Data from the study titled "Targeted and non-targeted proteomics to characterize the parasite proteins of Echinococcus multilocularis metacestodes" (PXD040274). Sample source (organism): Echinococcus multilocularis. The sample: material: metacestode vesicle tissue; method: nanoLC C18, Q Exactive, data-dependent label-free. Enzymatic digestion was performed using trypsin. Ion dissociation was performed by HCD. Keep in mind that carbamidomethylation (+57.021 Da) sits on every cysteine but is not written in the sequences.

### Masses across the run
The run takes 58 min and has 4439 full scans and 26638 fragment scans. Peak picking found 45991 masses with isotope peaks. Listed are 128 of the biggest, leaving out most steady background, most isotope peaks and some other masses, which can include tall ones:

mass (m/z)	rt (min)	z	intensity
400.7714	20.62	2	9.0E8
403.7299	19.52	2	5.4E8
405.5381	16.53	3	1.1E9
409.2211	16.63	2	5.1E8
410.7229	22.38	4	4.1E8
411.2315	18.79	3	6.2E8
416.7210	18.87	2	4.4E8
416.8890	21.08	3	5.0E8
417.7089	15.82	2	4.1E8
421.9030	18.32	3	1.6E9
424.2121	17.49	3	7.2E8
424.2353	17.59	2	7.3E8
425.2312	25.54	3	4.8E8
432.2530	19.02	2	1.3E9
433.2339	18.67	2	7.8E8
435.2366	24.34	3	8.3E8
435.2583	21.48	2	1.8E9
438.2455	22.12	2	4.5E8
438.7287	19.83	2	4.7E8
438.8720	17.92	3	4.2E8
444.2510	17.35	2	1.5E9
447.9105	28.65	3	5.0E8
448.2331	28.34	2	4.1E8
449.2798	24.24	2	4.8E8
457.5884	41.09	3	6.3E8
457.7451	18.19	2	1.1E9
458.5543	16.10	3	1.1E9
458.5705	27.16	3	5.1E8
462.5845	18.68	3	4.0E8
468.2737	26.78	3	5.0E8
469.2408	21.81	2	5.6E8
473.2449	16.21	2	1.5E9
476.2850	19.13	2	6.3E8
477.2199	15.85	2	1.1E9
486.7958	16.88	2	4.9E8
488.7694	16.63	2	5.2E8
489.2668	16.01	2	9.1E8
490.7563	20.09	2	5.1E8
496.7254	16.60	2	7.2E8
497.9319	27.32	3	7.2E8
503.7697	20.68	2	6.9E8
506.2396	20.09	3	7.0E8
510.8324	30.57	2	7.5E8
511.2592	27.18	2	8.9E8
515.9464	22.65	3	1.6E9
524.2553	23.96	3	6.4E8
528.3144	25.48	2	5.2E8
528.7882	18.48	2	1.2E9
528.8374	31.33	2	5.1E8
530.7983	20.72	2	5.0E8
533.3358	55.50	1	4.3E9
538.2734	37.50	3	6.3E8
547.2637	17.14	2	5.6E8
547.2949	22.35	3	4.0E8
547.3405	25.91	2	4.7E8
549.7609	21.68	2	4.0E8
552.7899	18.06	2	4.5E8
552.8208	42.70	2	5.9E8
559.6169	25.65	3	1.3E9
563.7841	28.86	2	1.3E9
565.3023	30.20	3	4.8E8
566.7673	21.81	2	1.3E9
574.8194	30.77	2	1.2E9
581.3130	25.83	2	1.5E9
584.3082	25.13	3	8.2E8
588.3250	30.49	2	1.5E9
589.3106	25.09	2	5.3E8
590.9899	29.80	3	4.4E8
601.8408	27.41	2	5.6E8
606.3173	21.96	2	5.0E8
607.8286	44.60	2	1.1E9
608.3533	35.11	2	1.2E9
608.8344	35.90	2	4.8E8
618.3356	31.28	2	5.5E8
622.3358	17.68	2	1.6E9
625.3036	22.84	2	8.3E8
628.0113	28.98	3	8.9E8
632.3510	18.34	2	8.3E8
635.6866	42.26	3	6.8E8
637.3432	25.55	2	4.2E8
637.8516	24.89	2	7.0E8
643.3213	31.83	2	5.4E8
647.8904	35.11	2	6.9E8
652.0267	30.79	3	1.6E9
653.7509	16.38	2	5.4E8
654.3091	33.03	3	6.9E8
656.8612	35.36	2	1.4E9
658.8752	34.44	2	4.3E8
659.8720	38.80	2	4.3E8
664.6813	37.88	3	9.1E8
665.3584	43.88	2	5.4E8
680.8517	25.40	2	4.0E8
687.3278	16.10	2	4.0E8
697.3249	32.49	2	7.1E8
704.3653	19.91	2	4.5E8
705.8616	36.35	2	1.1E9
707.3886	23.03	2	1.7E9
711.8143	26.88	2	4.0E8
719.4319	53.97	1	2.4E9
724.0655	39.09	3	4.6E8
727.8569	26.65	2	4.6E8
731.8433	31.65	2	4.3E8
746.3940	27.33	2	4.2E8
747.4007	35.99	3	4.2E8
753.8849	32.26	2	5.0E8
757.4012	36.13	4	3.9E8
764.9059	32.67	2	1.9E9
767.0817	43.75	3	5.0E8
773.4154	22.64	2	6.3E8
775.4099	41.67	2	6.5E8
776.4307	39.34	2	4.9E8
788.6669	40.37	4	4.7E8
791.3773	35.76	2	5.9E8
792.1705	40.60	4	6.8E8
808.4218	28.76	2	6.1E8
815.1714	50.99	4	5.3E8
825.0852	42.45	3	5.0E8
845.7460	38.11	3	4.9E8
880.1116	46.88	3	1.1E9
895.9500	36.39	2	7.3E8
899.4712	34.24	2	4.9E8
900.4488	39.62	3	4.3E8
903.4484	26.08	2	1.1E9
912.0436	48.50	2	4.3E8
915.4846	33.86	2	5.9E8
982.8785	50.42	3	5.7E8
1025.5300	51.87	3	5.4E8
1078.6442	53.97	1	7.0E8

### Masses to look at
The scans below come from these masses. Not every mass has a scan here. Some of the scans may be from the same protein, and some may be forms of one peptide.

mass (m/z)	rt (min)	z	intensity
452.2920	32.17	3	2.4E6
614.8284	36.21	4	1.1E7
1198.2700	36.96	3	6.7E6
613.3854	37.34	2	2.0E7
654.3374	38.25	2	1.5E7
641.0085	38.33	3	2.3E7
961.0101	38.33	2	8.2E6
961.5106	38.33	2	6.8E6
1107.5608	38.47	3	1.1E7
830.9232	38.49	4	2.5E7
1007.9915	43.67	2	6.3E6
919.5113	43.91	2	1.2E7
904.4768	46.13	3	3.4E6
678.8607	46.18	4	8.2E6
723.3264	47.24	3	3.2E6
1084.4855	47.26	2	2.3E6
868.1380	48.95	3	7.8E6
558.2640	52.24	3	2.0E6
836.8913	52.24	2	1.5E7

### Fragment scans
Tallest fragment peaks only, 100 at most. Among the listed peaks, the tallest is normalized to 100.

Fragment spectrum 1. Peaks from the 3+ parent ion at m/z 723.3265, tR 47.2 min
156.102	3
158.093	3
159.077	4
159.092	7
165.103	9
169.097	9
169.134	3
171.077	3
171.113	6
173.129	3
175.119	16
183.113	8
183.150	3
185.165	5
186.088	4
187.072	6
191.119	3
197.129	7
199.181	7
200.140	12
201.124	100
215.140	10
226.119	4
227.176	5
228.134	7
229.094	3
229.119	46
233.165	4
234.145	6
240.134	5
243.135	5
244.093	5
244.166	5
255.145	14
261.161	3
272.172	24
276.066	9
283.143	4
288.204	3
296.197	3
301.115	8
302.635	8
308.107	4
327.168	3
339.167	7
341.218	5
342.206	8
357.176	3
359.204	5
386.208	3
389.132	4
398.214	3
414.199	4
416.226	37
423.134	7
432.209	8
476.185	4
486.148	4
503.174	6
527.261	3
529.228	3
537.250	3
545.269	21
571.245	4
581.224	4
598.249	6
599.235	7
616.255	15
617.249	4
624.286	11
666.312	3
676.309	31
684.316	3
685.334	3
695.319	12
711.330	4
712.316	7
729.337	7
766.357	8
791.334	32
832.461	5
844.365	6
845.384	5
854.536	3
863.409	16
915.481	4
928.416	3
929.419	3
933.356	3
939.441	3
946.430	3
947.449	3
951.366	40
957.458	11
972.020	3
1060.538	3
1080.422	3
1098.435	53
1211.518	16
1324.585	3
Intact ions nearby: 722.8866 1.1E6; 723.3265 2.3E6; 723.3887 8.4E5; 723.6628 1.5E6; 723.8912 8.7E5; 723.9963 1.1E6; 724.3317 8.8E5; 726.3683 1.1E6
Potential peptides:
  DIISDGENLLFCDMEGSPR, probability 99%
Protein: ATP-dependent (S)-NAD(P)H-hydrate dehydratase (EmuJ_000434000, A0A068XXG3)
Fragment matches: 201.12 a2, 1098.44 y9, 229.12 b2, 951.37 y8, 416.23 y4, 791.33 y7, 676.31 y6, 272.17 y2, 545.27 y5, 1211.52 y10, 175.12 y1, 255.15 y2-NH3, 200.14 NL-CO internal, 957.46 b9, 276.07 CD internal, 301.12 GEN internal, 342.21 b3, 228.13 NL internal, 423.13 FCD internal, 339.17 ENL-H2O internal, 199.18 II-CO internal, 712.32 b7-H2O, 187.07 GE internal, 844.37 b8, 359.20 y3, 227.18 II internal, 341.22 NLL internal, 244.09 EN internal, 233.17 LF-CO internal, 476.19 y8^2+, 308.11 FC internal, 389.13 SDGE internal, 414.20 GENL internal, 159.08 GE-CO internal, 527.26 y5-H2O, 261.16 LF internal, 357.18 ENL internal, 398.21 y4-H2O, 939.44 b9-H2O, 1080.42 y9-H2O, 933.36 y8-H2O, 158.09 y1-NH3

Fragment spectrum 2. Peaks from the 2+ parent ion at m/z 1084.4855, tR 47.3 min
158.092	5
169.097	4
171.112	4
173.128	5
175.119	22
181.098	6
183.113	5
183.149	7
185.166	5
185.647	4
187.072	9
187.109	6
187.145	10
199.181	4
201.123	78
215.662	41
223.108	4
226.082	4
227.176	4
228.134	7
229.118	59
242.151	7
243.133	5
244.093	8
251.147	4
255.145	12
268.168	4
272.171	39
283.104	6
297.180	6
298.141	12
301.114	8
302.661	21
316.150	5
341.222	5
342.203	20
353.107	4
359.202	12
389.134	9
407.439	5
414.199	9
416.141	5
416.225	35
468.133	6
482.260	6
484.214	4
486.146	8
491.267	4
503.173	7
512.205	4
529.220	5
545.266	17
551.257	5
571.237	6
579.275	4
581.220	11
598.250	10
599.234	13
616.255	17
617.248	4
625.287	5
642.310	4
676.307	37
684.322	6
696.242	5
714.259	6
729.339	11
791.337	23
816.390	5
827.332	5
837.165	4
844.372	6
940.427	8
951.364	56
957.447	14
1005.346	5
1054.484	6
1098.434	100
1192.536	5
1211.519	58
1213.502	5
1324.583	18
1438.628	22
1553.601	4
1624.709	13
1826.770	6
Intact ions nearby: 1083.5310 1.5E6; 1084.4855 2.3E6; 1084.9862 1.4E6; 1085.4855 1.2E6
The same neutral mass as scan 1, at another charge and at about the same time. Recurring here: that scan's y3, y4, y5, y6, y7, y8, y9 and y10.
Potential peptides:
  DIISDGENLLFCDMEGSPR, probability 99%
Protein: ATP-dependent (S)-NAD(P)H-hydrate dehydratase (EmuJ_000434000, A0A068XXG3)
Fragment matches: 1098.43 y9, 201.12 a2, 229.12 b2, 1211.52 y10, 951.36 y8, 272.17 y2, 676.31 y6, 416.23 y4, 791.34 y7, 175.12 y1, 342.20 b3, 545.27 y5, 957.45 b9, 1624.71 y14, 359.20 y3, 255.15 y2-NH3, 298.14 ISD-H2O internal, 187.07 GE internal, 414.20 GENL internal, 301.11 GEN internal, 244.09 EN internal, 940.43 b9-NH3, 228.13 NL internal, 1826.77 y16, 283.10 GEN-H2O internal, 844.37 b8, 827.33 b8-NH3, 316.15 ISD internal, 416.14 DGEN internal, 158.09 y1-NH3, 199.18 II-CO internal, 227.18 II internal, 226.08 EN-H2O internal

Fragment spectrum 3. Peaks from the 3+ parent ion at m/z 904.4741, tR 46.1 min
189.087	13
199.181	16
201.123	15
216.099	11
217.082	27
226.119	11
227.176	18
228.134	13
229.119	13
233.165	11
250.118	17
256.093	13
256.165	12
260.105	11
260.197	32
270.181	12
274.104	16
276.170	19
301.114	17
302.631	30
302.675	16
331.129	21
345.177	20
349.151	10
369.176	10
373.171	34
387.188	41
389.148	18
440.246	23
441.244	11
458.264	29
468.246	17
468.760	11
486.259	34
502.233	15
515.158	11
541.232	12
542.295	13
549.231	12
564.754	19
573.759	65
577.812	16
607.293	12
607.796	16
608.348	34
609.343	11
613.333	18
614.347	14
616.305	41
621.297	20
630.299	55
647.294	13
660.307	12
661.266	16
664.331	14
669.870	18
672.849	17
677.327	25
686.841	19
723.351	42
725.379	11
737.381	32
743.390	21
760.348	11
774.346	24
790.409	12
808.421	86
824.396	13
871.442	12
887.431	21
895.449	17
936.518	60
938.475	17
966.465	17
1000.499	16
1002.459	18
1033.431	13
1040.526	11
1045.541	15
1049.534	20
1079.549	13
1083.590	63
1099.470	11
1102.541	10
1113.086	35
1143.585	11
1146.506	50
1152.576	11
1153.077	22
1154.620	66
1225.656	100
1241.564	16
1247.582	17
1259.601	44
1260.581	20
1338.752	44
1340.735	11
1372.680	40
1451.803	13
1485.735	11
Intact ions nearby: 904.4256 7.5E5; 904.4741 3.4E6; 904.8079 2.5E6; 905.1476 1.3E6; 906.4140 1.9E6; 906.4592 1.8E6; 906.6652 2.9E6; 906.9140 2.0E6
Potential peptides:
  IGTDVKEQCDLLIAAFKAESNFIK isolated at M+1, probability 99%
Protein: Adenylyl cyclase-associated protein (EmuJ_000897100, A0A068YG57)
Fragment matches: 1225.66 y11, 808.42 y7, 1154.62 y10, 573.76 b10^2+, 1083.59 y9, 936.52 y8, 630.30 b11^2+, 1146.51 b10, 1259.60 b11, 1338.75 y12, 387.19 b4, 1372.68 b12, 1113.09 y19^2+, 486.26 b5, 373.17 GTDV internal, 608.35 y5, 260.20 y2, 737.38 y6, 217.08 TD internal, 1153.08 b21^2+ isotope, 743.39 b7, 621.30 b11-H2O^2+, 686.84 b12^2+, 276.17 FK internal, 564.75 b10-H2O^2+, 613.33 y11^2+, 669.87 y12^2+, 389.15 CDL internal, 227.18 LL internal, 468.25 b5-H2O, 199.18 LL-CO internal, 274.10 GTD internal, 577.81 y10^2+, 1241.56 b11-H2O, 201.12 DL-CO internal, 502.23 CDLL internal, 614.35 b6, 256.09 GTD-H2O internal, 229.12 DL internal, 189.09 TD-CO internal, 1451.80 y13, 542.30 y9^2+, 871.44 b8, 790.41 y7-H2O, 256.17 IAA internal, 468.76 y8^2+, 725.38 b7-H2O, 1152.58 b21^2+, 1143.59 b21-H2O^2+, 1040.53 y18-NH3^2+, 369.18 b4-H2O, 349.15 SNF internal

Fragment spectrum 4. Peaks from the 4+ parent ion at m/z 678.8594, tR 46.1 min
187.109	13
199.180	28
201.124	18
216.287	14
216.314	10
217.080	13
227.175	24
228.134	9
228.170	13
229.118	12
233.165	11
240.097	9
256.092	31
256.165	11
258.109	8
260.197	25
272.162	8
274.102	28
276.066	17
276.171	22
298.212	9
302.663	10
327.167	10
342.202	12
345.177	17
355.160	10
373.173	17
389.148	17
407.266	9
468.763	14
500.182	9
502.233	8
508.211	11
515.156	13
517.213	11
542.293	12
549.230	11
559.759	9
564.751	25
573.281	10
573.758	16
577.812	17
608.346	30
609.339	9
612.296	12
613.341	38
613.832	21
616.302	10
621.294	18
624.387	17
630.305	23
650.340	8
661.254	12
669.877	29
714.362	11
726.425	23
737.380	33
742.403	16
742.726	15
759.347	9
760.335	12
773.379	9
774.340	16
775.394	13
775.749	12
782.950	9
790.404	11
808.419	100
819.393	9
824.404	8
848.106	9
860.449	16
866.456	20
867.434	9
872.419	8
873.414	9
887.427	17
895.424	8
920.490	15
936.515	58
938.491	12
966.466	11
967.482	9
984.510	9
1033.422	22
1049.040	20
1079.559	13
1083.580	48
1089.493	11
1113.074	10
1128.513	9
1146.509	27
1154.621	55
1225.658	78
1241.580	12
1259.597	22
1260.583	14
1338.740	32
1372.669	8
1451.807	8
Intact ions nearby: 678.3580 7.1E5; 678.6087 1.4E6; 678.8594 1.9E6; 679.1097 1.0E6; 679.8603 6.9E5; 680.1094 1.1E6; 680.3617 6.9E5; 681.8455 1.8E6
Potential peptides:
  IGTDVKEQCDLLIAAFKAESNFIK isolated at M+2, probability 99%
Protein: Adenylyl cyclase-associated protein (EmuJ_000897100, A0A068YG57)
Fragment matches: 808.42 y7, 1225.66 y11, 936.52 y8, 1154.62 y10, 1083.58 y9, 613.34 y11^2+, 737.38 y6, 1338.74 y12, 256.09 GTD-H2O internal, 608.35 y5, 669.88 y12^2+, 199.18 LL-CO internal, 274.10 GTD internal, 1146.51 b10, 564.75 b10-H2O^2+, 260.20 y2, 227.18 LL internal, 726.43 y13^2+, 630.31 b11^2+, 1259.60 b11, 276.17 FK internal, 866.46 y23^3+, 1049.04 y18^2+, 621.29 b11-H2O^2+, 201.12 DL-CO internal, 373.17 GTDV internal, 577.81 y10^2+, 276.07 CD internal, 389.15 CDL internal, 573.76 b10^2+, 742.40 y19^3+, 920.49 y16^2+, 468.76 y8^2+, 217.08 TD internal, 228.17 VK internal, 229.12 DL internal, 342.20 DLL internal, 542.29 y9^2+, 1241.58 b11-H2O, 790.40 y7-H2O, 256.17 IAA internal, 1113.07 y19^2+, 407.27 y3, 984.51 y17^2+, 240.10 EQ-H2O internal, 298.21 LIA internal, 782.95 y14^2+, 1128.51 b10-H2O, 272.16 b3, 1451.81 y13, 502.23 CDLL internal, 258.11 EQ internal, 1372.67 b12

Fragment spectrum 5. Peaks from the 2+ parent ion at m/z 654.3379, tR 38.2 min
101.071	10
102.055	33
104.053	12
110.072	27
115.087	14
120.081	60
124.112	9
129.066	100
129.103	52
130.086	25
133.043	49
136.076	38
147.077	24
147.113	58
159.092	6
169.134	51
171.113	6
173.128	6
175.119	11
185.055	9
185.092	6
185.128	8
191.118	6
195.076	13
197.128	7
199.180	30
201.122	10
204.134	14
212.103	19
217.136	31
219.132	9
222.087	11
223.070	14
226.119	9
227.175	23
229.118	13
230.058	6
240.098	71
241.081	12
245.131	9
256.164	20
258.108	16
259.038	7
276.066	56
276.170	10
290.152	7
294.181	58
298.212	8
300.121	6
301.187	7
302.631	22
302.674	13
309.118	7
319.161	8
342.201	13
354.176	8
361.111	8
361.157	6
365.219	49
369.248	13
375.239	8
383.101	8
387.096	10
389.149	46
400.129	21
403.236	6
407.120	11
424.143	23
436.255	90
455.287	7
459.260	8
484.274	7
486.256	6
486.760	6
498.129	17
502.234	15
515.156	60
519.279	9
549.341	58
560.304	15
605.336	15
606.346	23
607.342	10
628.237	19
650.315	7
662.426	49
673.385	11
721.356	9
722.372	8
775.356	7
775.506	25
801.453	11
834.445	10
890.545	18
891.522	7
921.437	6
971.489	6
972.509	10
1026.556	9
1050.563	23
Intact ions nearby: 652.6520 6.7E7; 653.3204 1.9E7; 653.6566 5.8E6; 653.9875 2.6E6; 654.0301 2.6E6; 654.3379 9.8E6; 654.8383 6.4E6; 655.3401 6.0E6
Potential peptides:
  EQCDLLIAAFK, probability 99%
Protein: Adenylyl cyclase-associated protein (EmuJ_000897100, A0A068YG57)
Fragment matches: 436.26 y4, 240.10 b2-H2O, 515.16 b4-H2O, 120.08 Imm-F, 294.18 y2, 549.34 y5, 147.11 y1, 129.10 y1-H2O, 133.04 Imm-C(cam), 662.43 y6, 365.22 y3, 389.15 CDL internal, 102.06 a1, 130.09 y1-NH3, 775.51 y7, 1050.56 y9, 400.13 b3-H2O, 256.16 IAA internal, 628.24 b5-H2O, 890.55 y8, 258.11 b2, 502.23 CDLL internal, 342.20 DLL internal, 369.25 LIAA internal, 241.08 b2-NH3, 101.07 Imm-Q, 276.17 y2-H2O, 298.21 LIA internal, 455.29 DLLI internal, 290.15 AAF internal, 403.24 IAAF internal

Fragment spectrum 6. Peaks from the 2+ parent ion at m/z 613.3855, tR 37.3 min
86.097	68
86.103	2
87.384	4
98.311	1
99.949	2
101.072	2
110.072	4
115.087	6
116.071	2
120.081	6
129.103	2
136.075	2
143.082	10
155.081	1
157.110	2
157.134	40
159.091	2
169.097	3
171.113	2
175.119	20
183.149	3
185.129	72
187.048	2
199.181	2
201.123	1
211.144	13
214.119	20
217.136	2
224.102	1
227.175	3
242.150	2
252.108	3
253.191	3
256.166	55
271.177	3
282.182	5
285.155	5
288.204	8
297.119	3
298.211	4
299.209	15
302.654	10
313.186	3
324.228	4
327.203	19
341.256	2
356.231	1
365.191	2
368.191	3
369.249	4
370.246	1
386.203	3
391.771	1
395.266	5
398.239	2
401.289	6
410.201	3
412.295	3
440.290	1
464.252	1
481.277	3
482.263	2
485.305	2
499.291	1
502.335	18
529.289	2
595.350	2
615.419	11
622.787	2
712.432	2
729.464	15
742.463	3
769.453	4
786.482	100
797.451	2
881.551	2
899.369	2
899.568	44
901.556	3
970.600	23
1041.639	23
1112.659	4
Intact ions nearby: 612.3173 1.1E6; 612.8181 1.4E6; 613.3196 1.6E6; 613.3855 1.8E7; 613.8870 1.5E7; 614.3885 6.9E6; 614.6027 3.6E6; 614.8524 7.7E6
Potential peptides:
  LAAALGNLTIIR, probability 99%
Protein: ATP-dependent (S)-NAD(P)H-hydrate dehydratase (EmuJ_000434000, A0A068XXG3)
Fragment matches: 786.48 y7, 185.13 b2, 86.10 Imm-L/I, 256.17 b3, 899.57 y8, 157.13 a2, 1041.64 y10, 970.60 y9, 175.12 y1, 214.12 AAA internal, 327.20 b4, 502.34 y4, 299.21 a4, 729.46 y6, 615.42 y5, 143.08 AA internal, 288.20 y2, 401.29 y3, 115.09 AA-CO internal, 285.16 LGN internal, 769.45 y7-NH3, 271.18 y2-NH3, 227.18 II internal, 412.30 a5, 386.20 GNLT internal, 313.19 AALG internal, 712.43 y6-NH3, 398.24 LGNL internal, 485.31 y4-NH3, 199.18 II-CO internal, 171.11 LG internal, 881.55 y8-H2O, 157.11 y1-H2O, 242.15 ALG internal, 356.23 y6-H2O^2+, 440.29 b5

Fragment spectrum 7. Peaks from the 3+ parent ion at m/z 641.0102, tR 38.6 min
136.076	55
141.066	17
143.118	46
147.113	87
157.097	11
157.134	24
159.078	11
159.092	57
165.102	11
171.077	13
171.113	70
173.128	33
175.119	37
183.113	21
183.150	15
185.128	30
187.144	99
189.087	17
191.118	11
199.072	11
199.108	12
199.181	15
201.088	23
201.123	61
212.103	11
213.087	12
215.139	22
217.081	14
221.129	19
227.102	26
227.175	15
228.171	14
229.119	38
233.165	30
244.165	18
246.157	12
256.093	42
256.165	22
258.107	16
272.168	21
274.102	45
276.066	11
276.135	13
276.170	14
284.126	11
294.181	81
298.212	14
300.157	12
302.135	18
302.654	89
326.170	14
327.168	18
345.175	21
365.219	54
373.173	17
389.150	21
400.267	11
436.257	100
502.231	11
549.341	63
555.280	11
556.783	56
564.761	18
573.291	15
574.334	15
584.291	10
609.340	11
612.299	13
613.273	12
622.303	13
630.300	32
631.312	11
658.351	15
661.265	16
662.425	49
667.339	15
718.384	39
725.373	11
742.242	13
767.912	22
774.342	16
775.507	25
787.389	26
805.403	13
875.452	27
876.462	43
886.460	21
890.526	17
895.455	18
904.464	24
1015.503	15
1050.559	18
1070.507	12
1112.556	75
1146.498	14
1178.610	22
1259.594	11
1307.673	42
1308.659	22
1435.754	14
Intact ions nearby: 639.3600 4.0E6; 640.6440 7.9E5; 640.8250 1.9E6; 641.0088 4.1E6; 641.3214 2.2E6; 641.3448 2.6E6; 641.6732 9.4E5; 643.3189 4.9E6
Against scan 5, the neutral mass is about 613.35 Da heavier. Recurring here: that scan's y2, y3, y4, y5, y6, y7, y8 and y9.
Potential peptides:
  IGTDVKEQCDLLIAAFK, probability 99%
Protein: Adenylyl cyclase-associated protein (EmuJ_000897100, A0A068YG57)
Fragment matches: 436.26 y4, 147.11 y1, 294.18 y2, 171.11 b2, 549.34 y5, 365.22 y3, 662.43 y6, 143.12 a2, 274.10 GTD internal, 1307.67 y11, 256.09 GTD-H2O internal, 718.38 y12^2+, 630.30 b11^2+, 775.51 y7, 904.46 y16^2+, 767.91 y13^2+, 256.17 IAA internal, 1178.61 y10, 389.15 CDL internal, 183.11 y3^2+, 244.17 a3, 564.76 b10-H2O^2+, 1050.56 y9, 895.46 y16-H2O^2+, 373.17 GTDV internal, 890.53 y8, 1146.50 b10, 276.17 y2-H2O, 298.21 LIA internal, 1435.75 y12, 1259.59 b11, 725.37 b7-H2O, 502.23 CDLL internal

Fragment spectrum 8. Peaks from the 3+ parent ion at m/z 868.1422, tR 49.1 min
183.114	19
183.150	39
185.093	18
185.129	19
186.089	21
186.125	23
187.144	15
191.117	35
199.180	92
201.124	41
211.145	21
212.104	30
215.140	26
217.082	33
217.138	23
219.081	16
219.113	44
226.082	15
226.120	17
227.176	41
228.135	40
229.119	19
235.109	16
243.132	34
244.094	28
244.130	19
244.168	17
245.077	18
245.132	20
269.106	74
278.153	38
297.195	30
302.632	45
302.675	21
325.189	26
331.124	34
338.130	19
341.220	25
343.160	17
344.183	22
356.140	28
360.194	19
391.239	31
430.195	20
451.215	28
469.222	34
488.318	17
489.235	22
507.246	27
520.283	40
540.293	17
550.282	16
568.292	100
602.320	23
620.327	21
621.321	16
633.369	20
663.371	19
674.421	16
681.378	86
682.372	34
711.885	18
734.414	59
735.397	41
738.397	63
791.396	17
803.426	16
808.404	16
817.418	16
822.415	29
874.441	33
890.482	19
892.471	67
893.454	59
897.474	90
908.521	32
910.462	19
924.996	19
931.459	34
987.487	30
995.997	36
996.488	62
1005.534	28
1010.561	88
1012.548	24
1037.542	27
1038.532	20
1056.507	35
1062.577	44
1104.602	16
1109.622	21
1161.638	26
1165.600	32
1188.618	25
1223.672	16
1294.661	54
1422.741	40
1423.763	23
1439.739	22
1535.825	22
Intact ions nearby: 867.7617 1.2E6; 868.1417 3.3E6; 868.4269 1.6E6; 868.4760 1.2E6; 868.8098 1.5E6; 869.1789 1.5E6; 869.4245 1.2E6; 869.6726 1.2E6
Potential peptides:
  MHSLVIGPGLGVSENVLYTIEIMK isolated at M+2, probability 90%
Protein: ATP-dependent (S)-NAD(P)H-hydrate dehydratase (EmuJ_000434000, A0A068XXG3)
Fragment matches: 568.29 b5, 897.47 y7, 1010.56 y8, 681.38 b6, 269.11 b2, 892.47 b9, 738.40 b7, 734.41 y6, 1062.58 b11, 520.28 y4, 228.14 GLG internal, 278.15 y2, 469.22 b4, 331.12 SEN internal, 391.24 y3, 212.10 GPG internal, 356.14 b3, 451.22 b4-H2O, 507.25 YTIE internal, 325.19 IGPG internal, 1161.64 b12, 1439.74 y12, 344.18 TIE internal, 1109.62 y9, 633.37 y5, 430.20 VSEN internal, 338.13 b3-H2O, 663.37 b6-H2O, 925.00 b18-H2O^2+, 244.13 GVS internal, 226.12 GVS-H2O internal, 343.16 ENV internal, 540.29 a5, 1223.67 y10, 550.28 b5-H2O

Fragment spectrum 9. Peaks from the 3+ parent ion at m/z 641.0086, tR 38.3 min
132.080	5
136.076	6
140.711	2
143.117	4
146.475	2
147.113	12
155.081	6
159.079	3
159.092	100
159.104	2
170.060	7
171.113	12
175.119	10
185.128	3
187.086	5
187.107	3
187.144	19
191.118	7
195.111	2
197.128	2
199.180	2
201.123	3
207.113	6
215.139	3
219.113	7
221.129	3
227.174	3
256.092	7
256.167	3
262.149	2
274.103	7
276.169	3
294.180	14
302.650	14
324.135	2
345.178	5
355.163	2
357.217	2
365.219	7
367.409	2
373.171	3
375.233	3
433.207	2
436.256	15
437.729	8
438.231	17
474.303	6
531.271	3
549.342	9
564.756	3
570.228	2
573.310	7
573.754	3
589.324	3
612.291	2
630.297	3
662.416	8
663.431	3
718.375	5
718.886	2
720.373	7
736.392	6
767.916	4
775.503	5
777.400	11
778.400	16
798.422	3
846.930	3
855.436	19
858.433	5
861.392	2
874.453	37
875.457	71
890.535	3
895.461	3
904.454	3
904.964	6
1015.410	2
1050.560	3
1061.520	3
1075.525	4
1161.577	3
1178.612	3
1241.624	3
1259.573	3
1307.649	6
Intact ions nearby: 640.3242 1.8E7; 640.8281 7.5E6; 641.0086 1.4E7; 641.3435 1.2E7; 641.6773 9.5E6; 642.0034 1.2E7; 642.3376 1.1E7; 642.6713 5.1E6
Same precursor as scan 7 and at about the same time. Recurring here: scan 7's y7, y8, y9, y10, y11, y12^2+, y13^2+ and y16^2+.
Potential peptides:
  IGTDVKEQCDLLIAAFK, probability 99%
Protein: Adenylyl cyclase-associated protein (EmuJ_000897100, A0A068YG57)
Fragment matches: 436.26 y4, 294.18 y2, 171.11 b2, 147.11 y1, 549.34 y5, 662.42 y6, 365.22 y3, 1307.65 y11, 904.96 y16^2+ isotope, 775.50 y7, 718.38 y12^2+, 143.12 a2, 767.92 y13^2+, 1161.58 y10-NH3, 1178.61 y10, 904.45 y16^2+, 564.76 b10-H2O^2+, 630.30 b11^2+, 890.54 y8, 1050.56 y9, 895.46 y16-H2O^2+, 276.17 y2-H2O, 573.75 b10^2+, 1259.57 b11
Likely also present: FAWPGFGNNIR, 2+, precursor 639.82. Ions: 175.12 y1, 219.11 b2, 573.31 y5, 720.37 y6, 777.40 y7, 874.45 y8

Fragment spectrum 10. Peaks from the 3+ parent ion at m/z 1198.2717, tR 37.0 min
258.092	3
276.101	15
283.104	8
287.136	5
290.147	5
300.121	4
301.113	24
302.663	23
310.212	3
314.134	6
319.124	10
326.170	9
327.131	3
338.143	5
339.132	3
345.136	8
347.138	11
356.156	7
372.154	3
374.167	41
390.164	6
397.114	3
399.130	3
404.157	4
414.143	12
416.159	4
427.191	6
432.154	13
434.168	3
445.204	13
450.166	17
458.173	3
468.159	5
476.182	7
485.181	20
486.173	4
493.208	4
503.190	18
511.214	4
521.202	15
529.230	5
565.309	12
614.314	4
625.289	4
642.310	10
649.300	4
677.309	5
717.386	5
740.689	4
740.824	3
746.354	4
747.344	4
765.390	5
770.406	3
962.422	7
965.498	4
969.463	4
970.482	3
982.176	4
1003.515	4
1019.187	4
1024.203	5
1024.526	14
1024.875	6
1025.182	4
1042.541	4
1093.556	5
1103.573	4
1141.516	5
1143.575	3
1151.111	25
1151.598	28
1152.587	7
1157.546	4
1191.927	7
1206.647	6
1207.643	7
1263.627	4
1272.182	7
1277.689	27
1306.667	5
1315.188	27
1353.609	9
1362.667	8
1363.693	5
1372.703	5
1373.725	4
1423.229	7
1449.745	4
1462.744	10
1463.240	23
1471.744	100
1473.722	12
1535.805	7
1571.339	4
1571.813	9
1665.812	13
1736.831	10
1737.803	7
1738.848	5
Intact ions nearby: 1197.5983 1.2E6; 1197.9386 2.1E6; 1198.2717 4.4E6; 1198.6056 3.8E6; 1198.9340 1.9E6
Potential peptides:
  SSSGMAKPTDSQLPVVLRPCSDAIQTVAEFKDR isolated at M+2, probability 99%
Protein: Adenylyl cyclase-associated protein (EmuJ_000897100, A0A068YG57)
Fragment matches: 1471.74 y26^2+, 1315.19 y23^2+, 1277.69 y11, 1151.11 y20^2+, 301.11 b4-H2O, 1463.24 y26-NH3^2+, 503.19 b6-H2O, 450.17 b5, 521.20 b6, 276.10 SGM internal, 432.15 b5-H2O, 565.31 y4, 347.14 SGMA internal, 319.12 b4, 642.31 PTDSQL internal, 1736.83 y15, 1423.23 y25^2+, 962.42 b10, 1191.93 precursor-NH3^3+, 1535.81 y27^2+, 1207.64 y21^2+, 1206.65 y10, 314.13 PTD internal, 1093.56 y9, 290.15 y2, 1306.67 y23-NH3^2+, 765.39 y6, 1363.69 y24-H2O^2+, 1372.70 y24^2+, 746.35 b8, 1157.55 b22^2+, 493.21 a6, 649.30 b7, 965.50 y8, 1571.34 y28^2+, 1003.52 y17^2+, 258.09 PC internal, 310.21 LPV internal

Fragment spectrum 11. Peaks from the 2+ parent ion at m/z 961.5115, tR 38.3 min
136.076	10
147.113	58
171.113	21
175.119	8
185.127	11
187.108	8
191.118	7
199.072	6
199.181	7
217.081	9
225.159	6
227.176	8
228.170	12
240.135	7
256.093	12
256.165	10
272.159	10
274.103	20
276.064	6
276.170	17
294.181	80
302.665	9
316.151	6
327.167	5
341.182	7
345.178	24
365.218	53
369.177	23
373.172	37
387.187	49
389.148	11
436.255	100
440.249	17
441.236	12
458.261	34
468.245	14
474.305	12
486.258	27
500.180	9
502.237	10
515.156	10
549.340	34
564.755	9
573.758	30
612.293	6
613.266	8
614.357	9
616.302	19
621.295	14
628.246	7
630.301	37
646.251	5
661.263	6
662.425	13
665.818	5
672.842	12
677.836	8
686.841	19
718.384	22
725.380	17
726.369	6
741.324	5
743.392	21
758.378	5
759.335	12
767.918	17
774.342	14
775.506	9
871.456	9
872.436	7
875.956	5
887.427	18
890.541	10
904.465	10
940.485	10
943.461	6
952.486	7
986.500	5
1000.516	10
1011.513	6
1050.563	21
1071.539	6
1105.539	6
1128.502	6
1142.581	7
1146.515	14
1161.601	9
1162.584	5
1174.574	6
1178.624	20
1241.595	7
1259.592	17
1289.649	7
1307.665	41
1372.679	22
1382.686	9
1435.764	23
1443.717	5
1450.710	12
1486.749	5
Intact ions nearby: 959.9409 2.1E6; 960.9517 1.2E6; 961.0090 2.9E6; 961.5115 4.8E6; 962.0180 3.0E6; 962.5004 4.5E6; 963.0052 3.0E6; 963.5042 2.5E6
Potential peptides:
  IGTDVKEQCDLLIAAFK isolated at M+1, probability 99%
Protein: Adenylyl cyclase-associated protein (EmuJ_000897100, A0A068YG57)
Fragment matches: 436.26 y4, 294.18 y2, 147.11 y1, 365.22 y3, 387.19 b4, 1307.67 y11, 373.17 GTDV internal, 630.30 b11^2+, 458.26 a5, 549.34 y5, 573.76 b10^2+, 486.26 b5, 369.18 b4-H2O, 1435.76 y12, 718.38 y12^2+, 1372.68 b12, 743.39 b7, 171.11 b2, 1050.56 y9, 274.10 GTD internal, 1178.62 y10, 686.84 b12^2+, 1259.59 b11, 725.38 b7-H2O, 276.17 y2-H2O, 767.92 y13^2+, 621.30 b11-H2O^2+, 468.25 b5-H2O, 1146.52 b10, 662.43 y6, 256.09 GTD-H2O internal, 228.17 VK internal, 389.15 CDL internal, 185.13 IA internal, 502.24 CDLL internal, 904.47 y16^2+, 256.17 IAA internal, 272.16 b3, 890.54 y8, 775.51 y7, 217.08 TD internal, 871.46 b8, 564.76 b10-H2O^2+, 614.36 b6, 1161.60 y10-NH3, 677.84 b12-H2O^2+, 227.18 LL internal, 952.49 precursor-NH3^2+, 199.18 LL-CO internal, 1289.65 y11-H2O, 726.37 b7-NH3, 316.15 TDV internal, 276.06 CD internal, 199.07 TD-H2O internal, 1128.50 b10-H2O, 875.96 y15^2+

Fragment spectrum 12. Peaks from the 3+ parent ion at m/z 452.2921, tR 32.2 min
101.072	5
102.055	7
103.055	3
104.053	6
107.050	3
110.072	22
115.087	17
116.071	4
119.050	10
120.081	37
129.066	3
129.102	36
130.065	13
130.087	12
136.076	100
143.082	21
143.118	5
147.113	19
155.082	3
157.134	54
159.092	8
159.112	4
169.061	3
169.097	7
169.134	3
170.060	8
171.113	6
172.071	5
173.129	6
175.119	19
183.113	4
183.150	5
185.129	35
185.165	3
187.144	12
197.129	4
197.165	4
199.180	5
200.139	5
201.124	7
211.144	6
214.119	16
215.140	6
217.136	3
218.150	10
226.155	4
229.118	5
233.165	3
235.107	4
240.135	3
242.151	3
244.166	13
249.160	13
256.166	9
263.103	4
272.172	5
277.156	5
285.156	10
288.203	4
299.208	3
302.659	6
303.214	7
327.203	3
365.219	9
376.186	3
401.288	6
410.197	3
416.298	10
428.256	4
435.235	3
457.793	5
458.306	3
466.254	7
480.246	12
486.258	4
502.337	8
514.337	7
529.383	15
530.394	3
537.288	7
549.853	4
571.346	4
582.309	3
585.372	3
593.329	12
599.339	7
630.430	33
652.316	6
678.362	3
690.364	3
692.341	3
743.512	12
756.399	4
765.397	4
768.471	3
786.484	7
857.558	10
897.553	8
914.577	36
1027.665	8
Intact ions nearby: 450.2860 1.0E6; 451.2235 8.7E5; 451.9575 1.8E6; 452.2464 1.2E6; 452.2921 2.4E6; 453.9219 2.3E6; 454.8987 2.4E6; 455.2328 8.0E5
Potential peptides:
  LAAALGNLTIIRK isolated at M+1, probability 99%
Protein: ATP-dependent (S)-NAD(P)H-hydrate dehydratase (EmuJ_000434000, A0A068XXG3)
Fragment matches: 157.13 a2, 129.10 y1-H2O, 914.58 y8, 185.13 b2, 630.43 y5, 147.11 y1, 214.12 AAA internal, 529.38 y4, 743.51 y6, 130.09 y1-NH3, 416.30 y3, 857.56 y7, 285.16 LGN internal, 256.17 b3, 897.55 y8-NH3, 1027.67 y9, 514.34 y9^2+, 303.21 y2, 200.14 y3-NH3^2+, 457.79 y8^2+, 549.85 y10^2+, 585.37 y11^2+, 242.15 ALG internal, 327.20 b4, 299.21 a4

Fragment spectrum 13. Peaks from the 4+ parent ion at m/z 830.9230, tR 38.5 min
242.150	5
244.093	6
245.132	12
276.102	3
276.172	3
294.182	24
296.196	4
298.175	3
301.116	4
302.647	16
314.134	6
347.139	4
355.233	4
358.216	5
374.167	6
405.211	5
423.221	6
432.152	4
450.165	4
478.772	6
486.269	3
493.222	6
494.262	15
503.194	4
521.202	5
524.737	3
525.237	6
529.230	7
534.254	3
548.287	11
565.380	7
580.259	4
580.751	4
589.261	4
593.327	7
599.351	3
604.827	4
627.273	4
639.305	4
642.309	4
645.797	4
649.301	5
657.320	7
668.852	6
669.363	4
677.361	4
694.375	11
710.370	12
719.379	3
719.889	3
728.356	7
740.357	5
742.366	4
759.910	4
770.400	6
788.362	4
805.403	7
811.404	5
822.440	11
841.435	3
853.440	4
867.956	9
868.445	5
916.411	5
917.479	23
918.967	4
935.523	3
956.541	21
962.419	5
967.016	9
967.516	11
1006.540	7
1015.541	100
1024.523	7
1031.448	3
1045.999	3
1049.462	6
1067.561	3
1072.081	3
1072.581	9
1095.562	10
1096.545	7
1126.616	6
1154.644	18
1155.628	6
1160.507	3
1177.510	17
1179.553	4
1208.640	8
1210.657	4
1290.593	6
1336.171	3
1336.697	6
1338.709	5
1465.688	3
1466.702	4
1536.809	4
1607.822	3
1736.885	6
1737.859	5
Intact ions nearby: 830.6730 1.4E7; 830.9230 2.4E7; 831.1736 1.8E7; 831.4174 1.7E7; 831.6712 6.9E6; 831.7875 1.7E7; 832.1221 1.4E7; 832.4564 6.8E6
Potential peptides:
  SSSGMAKPTDSQLPVVLRPCSDAIQTVAEFK isolated at M+1, probability 99%
Protein: Adenylyl cyclase-associated protein (EmuJ_000897100, A0A068YG57)
Fragment matches: 1015.54 y18^2+, 294.18 y2, 917.48 y16^2+, 1177.51 b12, 494.26 y4, 967.52 b19-H2O^2+, 694.38 y6, 822.44 y7, 867.96 y15^2+, 1072.58 y19^2+ isotope, 967.02 y17^2+, 1208.64 y11, 565.38 PVVLR internal, 593.33 y5, 1006.54 y9, 805.40 y7-NH3, 1049.46 b11, 1290.59 b13, 423.22 y3, 244.09 b3-H2O, 314.13 PTD internal, 525.24 b11^2+, 242.15 QL internal, 811.40 y14^2+, 521.20 b6, 962.42 b10, 649.30 b7, 405.21 y3-H2O, 301.12 b4-H2O, 580.26 b12-H2O^2+, 296.20 PVV internal, 503.19 b6-H2O, 432.15 b5-H2O, 589.26 b12^2+, 1466.70 y13 isotope, 580.75 b12-NH3^2+, 642.31 PTDSQL internal, 677.36 y18^3+, 450.17 b5, 645.80 b13^2+, 347.14 SGMA internal, 935.52 y8, 1336.17 y24^2+, 1072.08 y19^2+, 276.10 SGM internal, 276.17 y2-H2O, 1465.69 y13, 841.44 b17-NH3^2+, 1607.82 y30-H2O^2+, 1031.45 b11-H2O, 1160.51 b12-NH3

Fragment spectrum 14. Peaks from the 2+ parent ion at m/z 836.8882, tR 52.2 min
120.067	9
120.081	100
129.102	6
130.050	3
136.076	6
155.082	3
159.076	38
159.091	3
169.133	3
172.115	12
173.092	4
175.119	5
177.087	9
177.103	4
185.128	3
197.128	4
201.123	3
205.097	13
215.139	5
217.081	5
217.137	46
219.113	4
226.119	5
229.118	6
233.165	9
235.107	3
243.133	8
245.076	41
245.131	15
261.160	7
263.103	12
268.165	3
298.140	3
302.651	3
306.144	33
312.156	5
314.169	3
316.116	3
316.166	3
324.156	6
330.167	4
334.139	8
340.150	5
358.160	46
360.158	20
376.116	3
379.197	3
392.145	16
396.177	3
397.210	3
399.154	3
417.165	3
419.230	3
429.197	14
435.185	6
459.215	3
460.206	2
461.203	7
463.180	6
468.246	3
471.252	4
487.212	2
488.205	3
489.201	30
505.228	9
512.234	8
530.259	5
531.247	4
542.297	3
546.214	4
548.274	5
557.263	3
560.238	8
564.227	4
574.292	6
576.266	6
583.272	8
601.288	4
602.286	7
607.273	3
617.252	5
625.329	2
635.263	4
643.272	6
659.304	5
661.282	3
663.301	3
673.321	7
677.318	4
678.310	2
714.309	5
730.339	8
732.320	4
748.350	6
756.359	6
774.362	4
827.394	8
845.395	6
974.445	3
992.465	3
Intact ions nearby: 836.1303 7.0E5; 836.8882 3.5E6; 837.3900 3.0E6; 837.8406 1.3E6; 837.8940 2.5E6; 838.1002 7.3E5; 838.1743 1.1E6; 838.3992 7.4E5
Potential peptides:
  MIDEIATAFDELFGT, probability 90%
Protein: ATP-dependent (S)-NAD(P)H-hydrate dehydratase (EmuJ_000434000, A0A068XXG3)
Fragment matches: 120.08 Imm-F, 217.14 a2, 358.16 IDE internal, 245.08 DE internal, 159.08 y2-H2O, 306.14 y3-H2O, 489.20 b4, 360.16 b3, 392.15 FDE internal, 245.13 b2, 429.20 DEIA internal, 205.10 FG internal, 263.10 FD internal, 505.23 FDEL internal, 120.07 y1, 233.17 LF-CO internal, 177.09 y2, 827.39 b8-H2O, 334.14 AFD internal, 243.13 EI internal, 602.29 b5, 673.32 b6, 261.16 LF internal, 461.20 a4, 756.36 b7-H2O, 574.29 a5, 435.19 TAFD internal, 324.16 y3, 229.12 ID internal, 463.18 AFDE internal, 845.40 b8, 548.27 y5-H2O, 215.14 EI-CO internal, 217.08 DE-CO internal, 340.15 IDE-H2O internal, 177.10 FG-CO internal, 173.09 AT internal, 219.11 AF internal, 774.36 b7, 992.47 b9, 201.12 ID-CO internal, 419.23 y4-H2O, 235.11 FD-CO internal, 663.30 y6-H2O, 155.08 AT-H2O internal, 185.13 IA internal, 314.17 EIA internal

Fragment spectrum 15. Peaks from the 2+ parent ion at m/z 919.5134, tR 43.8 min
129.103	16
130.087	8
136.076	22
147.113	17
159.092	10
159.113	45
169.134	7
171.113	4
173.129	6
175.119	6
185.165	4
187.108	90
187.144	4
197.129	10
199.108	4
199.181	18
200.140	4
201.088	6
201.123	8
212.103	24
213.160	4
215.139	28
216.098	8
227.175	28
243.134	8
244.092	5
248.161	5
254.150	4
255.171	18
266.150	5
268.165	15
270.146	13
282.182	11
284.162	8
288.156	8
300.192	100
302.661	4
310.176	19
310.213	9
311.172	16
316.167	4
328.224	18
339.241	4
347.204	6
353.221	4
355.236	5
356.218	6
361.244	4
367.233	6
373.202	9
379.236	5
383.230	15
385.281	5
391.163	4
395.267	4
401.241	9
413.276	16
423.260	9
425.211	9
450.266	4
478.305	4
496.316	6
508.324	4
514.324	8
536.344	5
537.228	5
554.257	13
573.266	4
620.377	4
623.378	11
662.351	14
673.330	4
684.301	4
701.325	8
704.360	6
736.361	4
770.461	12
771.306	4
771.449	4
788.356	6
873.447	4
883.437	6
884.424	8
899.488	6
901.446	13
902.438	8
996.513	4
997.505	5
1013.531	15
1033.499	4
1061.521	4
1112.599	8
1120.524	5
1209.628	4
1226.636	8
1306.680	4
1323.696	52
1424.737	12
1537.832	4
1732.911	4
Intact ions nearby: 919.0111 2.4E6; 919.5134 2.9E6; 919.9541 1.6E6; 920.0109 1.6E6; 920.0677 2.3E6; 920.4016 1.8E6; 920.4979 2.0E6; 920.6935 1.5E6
Potential peptides:
  SVILTPNVNEFSLLYK isolated at M+1, probability 99%
Protein: ATP-dependent (S)-NAD(P)H-hydrate dehydratase (EmuJ_000434000, A0A068XXG3)
Fragment matches: 300.19 b3, 187.11 b2, 1323.70 y11, 159.11 a2, 227.18 IL internal, 215.14 LT internal, 212.10 PN internal, 136.08 Imm-Y, 310.18 y2, 199.18 IL-CO internal, 328.22 ILT internal, 147.11 y1, 311.17 PNV internal, 129.10 y1-H2O, 413.28 b4, 1013.53 y8, 662.35 y11^2+, 554.26 PNVNE internal, 1424.74 y12, 623.38 y5, 282.18 b3-H2O, 197.13 LT-H2O internal, 425.21 PNVN internal, 423.26 y3, 310.21 ILT-H2O internal, 201.12 SL internal, 1112.60 y9, 701.33 PNVNEF internal, 1226.64 y10, 216.10 NE-CO internal, 514.32 b5, 130.09 y1-NH3, 899.49 y7, 173.13 SL-CO internal, 704.36 y12-NH3^2+, 496.32 b5-H2O, 385.28 a4, 536.34 y4, 244.09 NE internal, 187.14 LT-CO internal, 213.16 VI internal, 391.16 NEF internal, 199.11 TP internal, 395.27 b4-H2O, 996.51 y8-NH3, 171.11 TP-CO internal, 1306.68 y11-NH3, 1537.83 y13, 185.17 VI-CO internal

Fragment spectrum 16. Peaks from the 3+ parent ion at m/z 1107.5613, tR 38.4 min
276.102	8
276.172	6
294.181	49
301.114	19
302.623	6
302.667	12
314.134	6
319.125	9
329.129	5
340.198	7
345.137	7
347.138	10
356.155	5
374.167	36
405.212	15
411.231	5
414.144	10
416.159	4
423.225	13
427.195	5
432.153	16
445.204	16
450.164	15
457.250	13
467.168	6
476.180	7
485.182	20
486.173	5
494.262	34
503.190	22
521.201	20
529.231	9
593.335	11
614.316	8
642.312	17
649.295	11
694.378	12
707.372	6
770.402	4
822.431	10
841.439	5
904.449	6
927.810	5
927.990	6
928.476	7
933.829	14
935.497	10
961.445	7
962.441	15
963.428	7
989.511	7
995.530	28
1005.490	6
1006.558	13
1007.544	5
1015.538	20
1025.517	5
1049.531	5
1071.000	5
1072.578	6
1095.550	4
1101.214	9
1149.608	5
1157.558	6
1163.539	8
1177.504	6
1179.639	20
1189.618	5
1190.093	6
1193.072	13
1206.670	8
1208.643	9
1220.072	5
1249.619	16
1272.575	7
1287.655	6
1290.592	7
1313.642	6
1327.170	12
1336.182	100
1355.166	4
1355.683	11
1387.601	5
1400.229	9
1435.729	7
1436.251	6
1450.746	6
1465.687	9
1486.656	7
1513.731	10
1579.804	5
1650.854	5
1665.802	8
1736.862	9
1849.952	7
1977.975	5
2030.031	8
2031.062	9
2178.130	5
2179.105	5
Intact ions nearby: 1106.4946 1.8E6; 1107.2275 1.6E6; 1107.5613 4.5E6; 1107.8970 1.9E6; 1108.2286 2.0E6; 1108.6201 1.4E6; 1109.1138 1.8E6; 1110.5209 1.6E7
Potential peptides:
  SSSGMAKPTDSQLPVVLRPCSDAIQTVAEFK isolated at M+1, probability 99%
Protein: Adenylyl cyclase-associated protein (EmuJ_000897100, A0A068YG57)
Fragment matches: 1336.18 y24^2+, 294.18 y2, 494.26 y4, 503.19 b6-H2O, 521.20 b6, 1179.64 y21^2+, 1015.54 y18^2+, 301.11 b4-H2O, 642.31 PTDSQL internal, 1249.62 b24^2+, 432.15 b5-H2O, 962.44 b10, 405.21 y3-H2O, 450.16 b5, 1006.56 y9, 1193.07 b23^2+, 423.23 y3, 1327.17 y24-H2O^2+, 694.38 y6, 593.34 y5, 1355.68 b26-NH3^2+, 649.30 b7, 347.14 SGMA internal, 1513.73 b29^2+, 822.43 y7, 1465.69 y13, 319.13 b4, 1400.23 y25^2+, 1101.21 precursor-H2O^3+, 276.10 SGM internal, 1290.59 b13, 989.51 y9-NH3, 1272.58 b13-H2O, 314.13 PTD internal, 927.99 b18^2+, 1177.50 b12, 1287.66 y23^2+, 1313.64 b25^2+, 276.17 y2-H2O, 1157.56 b22^2+, 841.44 b17-NH3^2+, 1355.17 b26-H2O^2+

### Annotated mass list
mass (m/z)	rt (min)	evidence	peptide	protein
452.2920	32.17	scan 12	LAAALGNLTIIRK isolated at M+1	ATP-dependent (S)-NAD(P)H-hydrate dehydratase (A0A068XXG3)
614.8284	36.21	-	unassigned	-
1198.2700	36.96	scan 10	SSSGMAKPTDSQLPVVLRPCSDAIQTVAEFKDR isolated at M+2	Adenylyl cyclase-associated protein (A0A068YG57)
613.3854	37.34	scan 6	LAAALGNLTIIR	ATP-dependent (S)-NAD(P)H-hydrate dehydratase (A0A068XXG3)
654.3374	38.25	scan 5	EQCDLLIAAFK	Adenylyl cyclase-associated protein (A0A068YG57)
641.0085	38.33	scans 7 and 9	IGTDVKEQCDLLIAAFK	Adenylyl cyclase-associated protein (A0A068YG57)
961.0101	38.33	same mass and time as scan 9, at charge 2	IGTDVKEQCDLLIAAFK	Adenylyl cyclase-associated protein (A0A068YG57)
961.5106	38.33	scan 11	IGTDVKEQCDLLIAAFK isolated at M+1	Adenylyl cyclase-associated protein (A0A068YG57)
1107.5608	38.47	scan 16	SSSGMAKPTDSQLPVVLRPCSDAIQTVAEFK isolated at M+1	Adenylyl cyclase-associated protein (A0A068YG57)
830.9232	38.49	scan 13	SSSGMAKPTDSQLPVVLRPCSDAIQTVAEFK isolated at M+1	Adenylyl cyclase-associated protein (A0A068YG57)
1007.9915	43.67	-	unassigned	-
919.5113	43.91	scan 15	SVILTPNVNEFSLLYK isolated at M+1	ATP-dependent (S)-NAD(P)H-hydrate dehydratase (A0A068XXG3)
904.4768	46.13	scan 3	IGTDVKEQCDLLIAAFKAESNFIK isolated at M+1	Adenylyl cyclase-associated protein (A0A068YG57)
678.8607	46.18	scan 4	IGTDVKEQCDLLIAAFKAESNFIK isolated at M+2	Adenylyl cyclase-associated protein (A0A068YG57)
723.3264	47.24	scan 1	DIISDGENLLFCDMEGSPR	ATP-dependent (S)-NAD(P)H-hydrate dehydratase (A0A068XXG3)
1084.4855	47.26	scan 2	DIISDGENLLFCDMEGSPR	ATP-dependent (S)-NAD(P)H-hydrate dehydratase (A0A068XXG3)
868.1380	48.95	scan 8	MHSLVIGPGLGVSENVLYTIEIMK isolated at M+2	ATP-dependent (S)-NAD(P)H-hydrate dehydratase (A0A068XXG3)
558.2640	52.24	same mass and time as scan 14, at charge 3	MIDEIATAFDELFGT	ATP-dependent (S)-NAD(P)H-hydrate dehydratase (A0A068XXG3)
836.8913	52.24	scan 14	MIDEIATAFDELFGT	ATP-dependent (S)-NAD(P)H-hydrate dehydratase (A0A068XXG3)

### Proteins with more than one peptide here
- Scans 1, 2, 6, 8, 12, 14 and 15: 6 peptides of ATP-dependent (S)-NAD(P)H-hydrate dehydratase (EmuJ_000434000, A0A068XXG3). These scans cover residues 87-110, 141-156, 173-185, 189-207 and 270-284 of its 284 residues.
- Scans 3, 4, 5, 7, 9, 10, 11, 13 and 16: 5 peptides of Adenylyl cyclase-associated protein (EmuJ_000897100, A0A068YG57). These scans cover residues 67-123 of its 470 residues.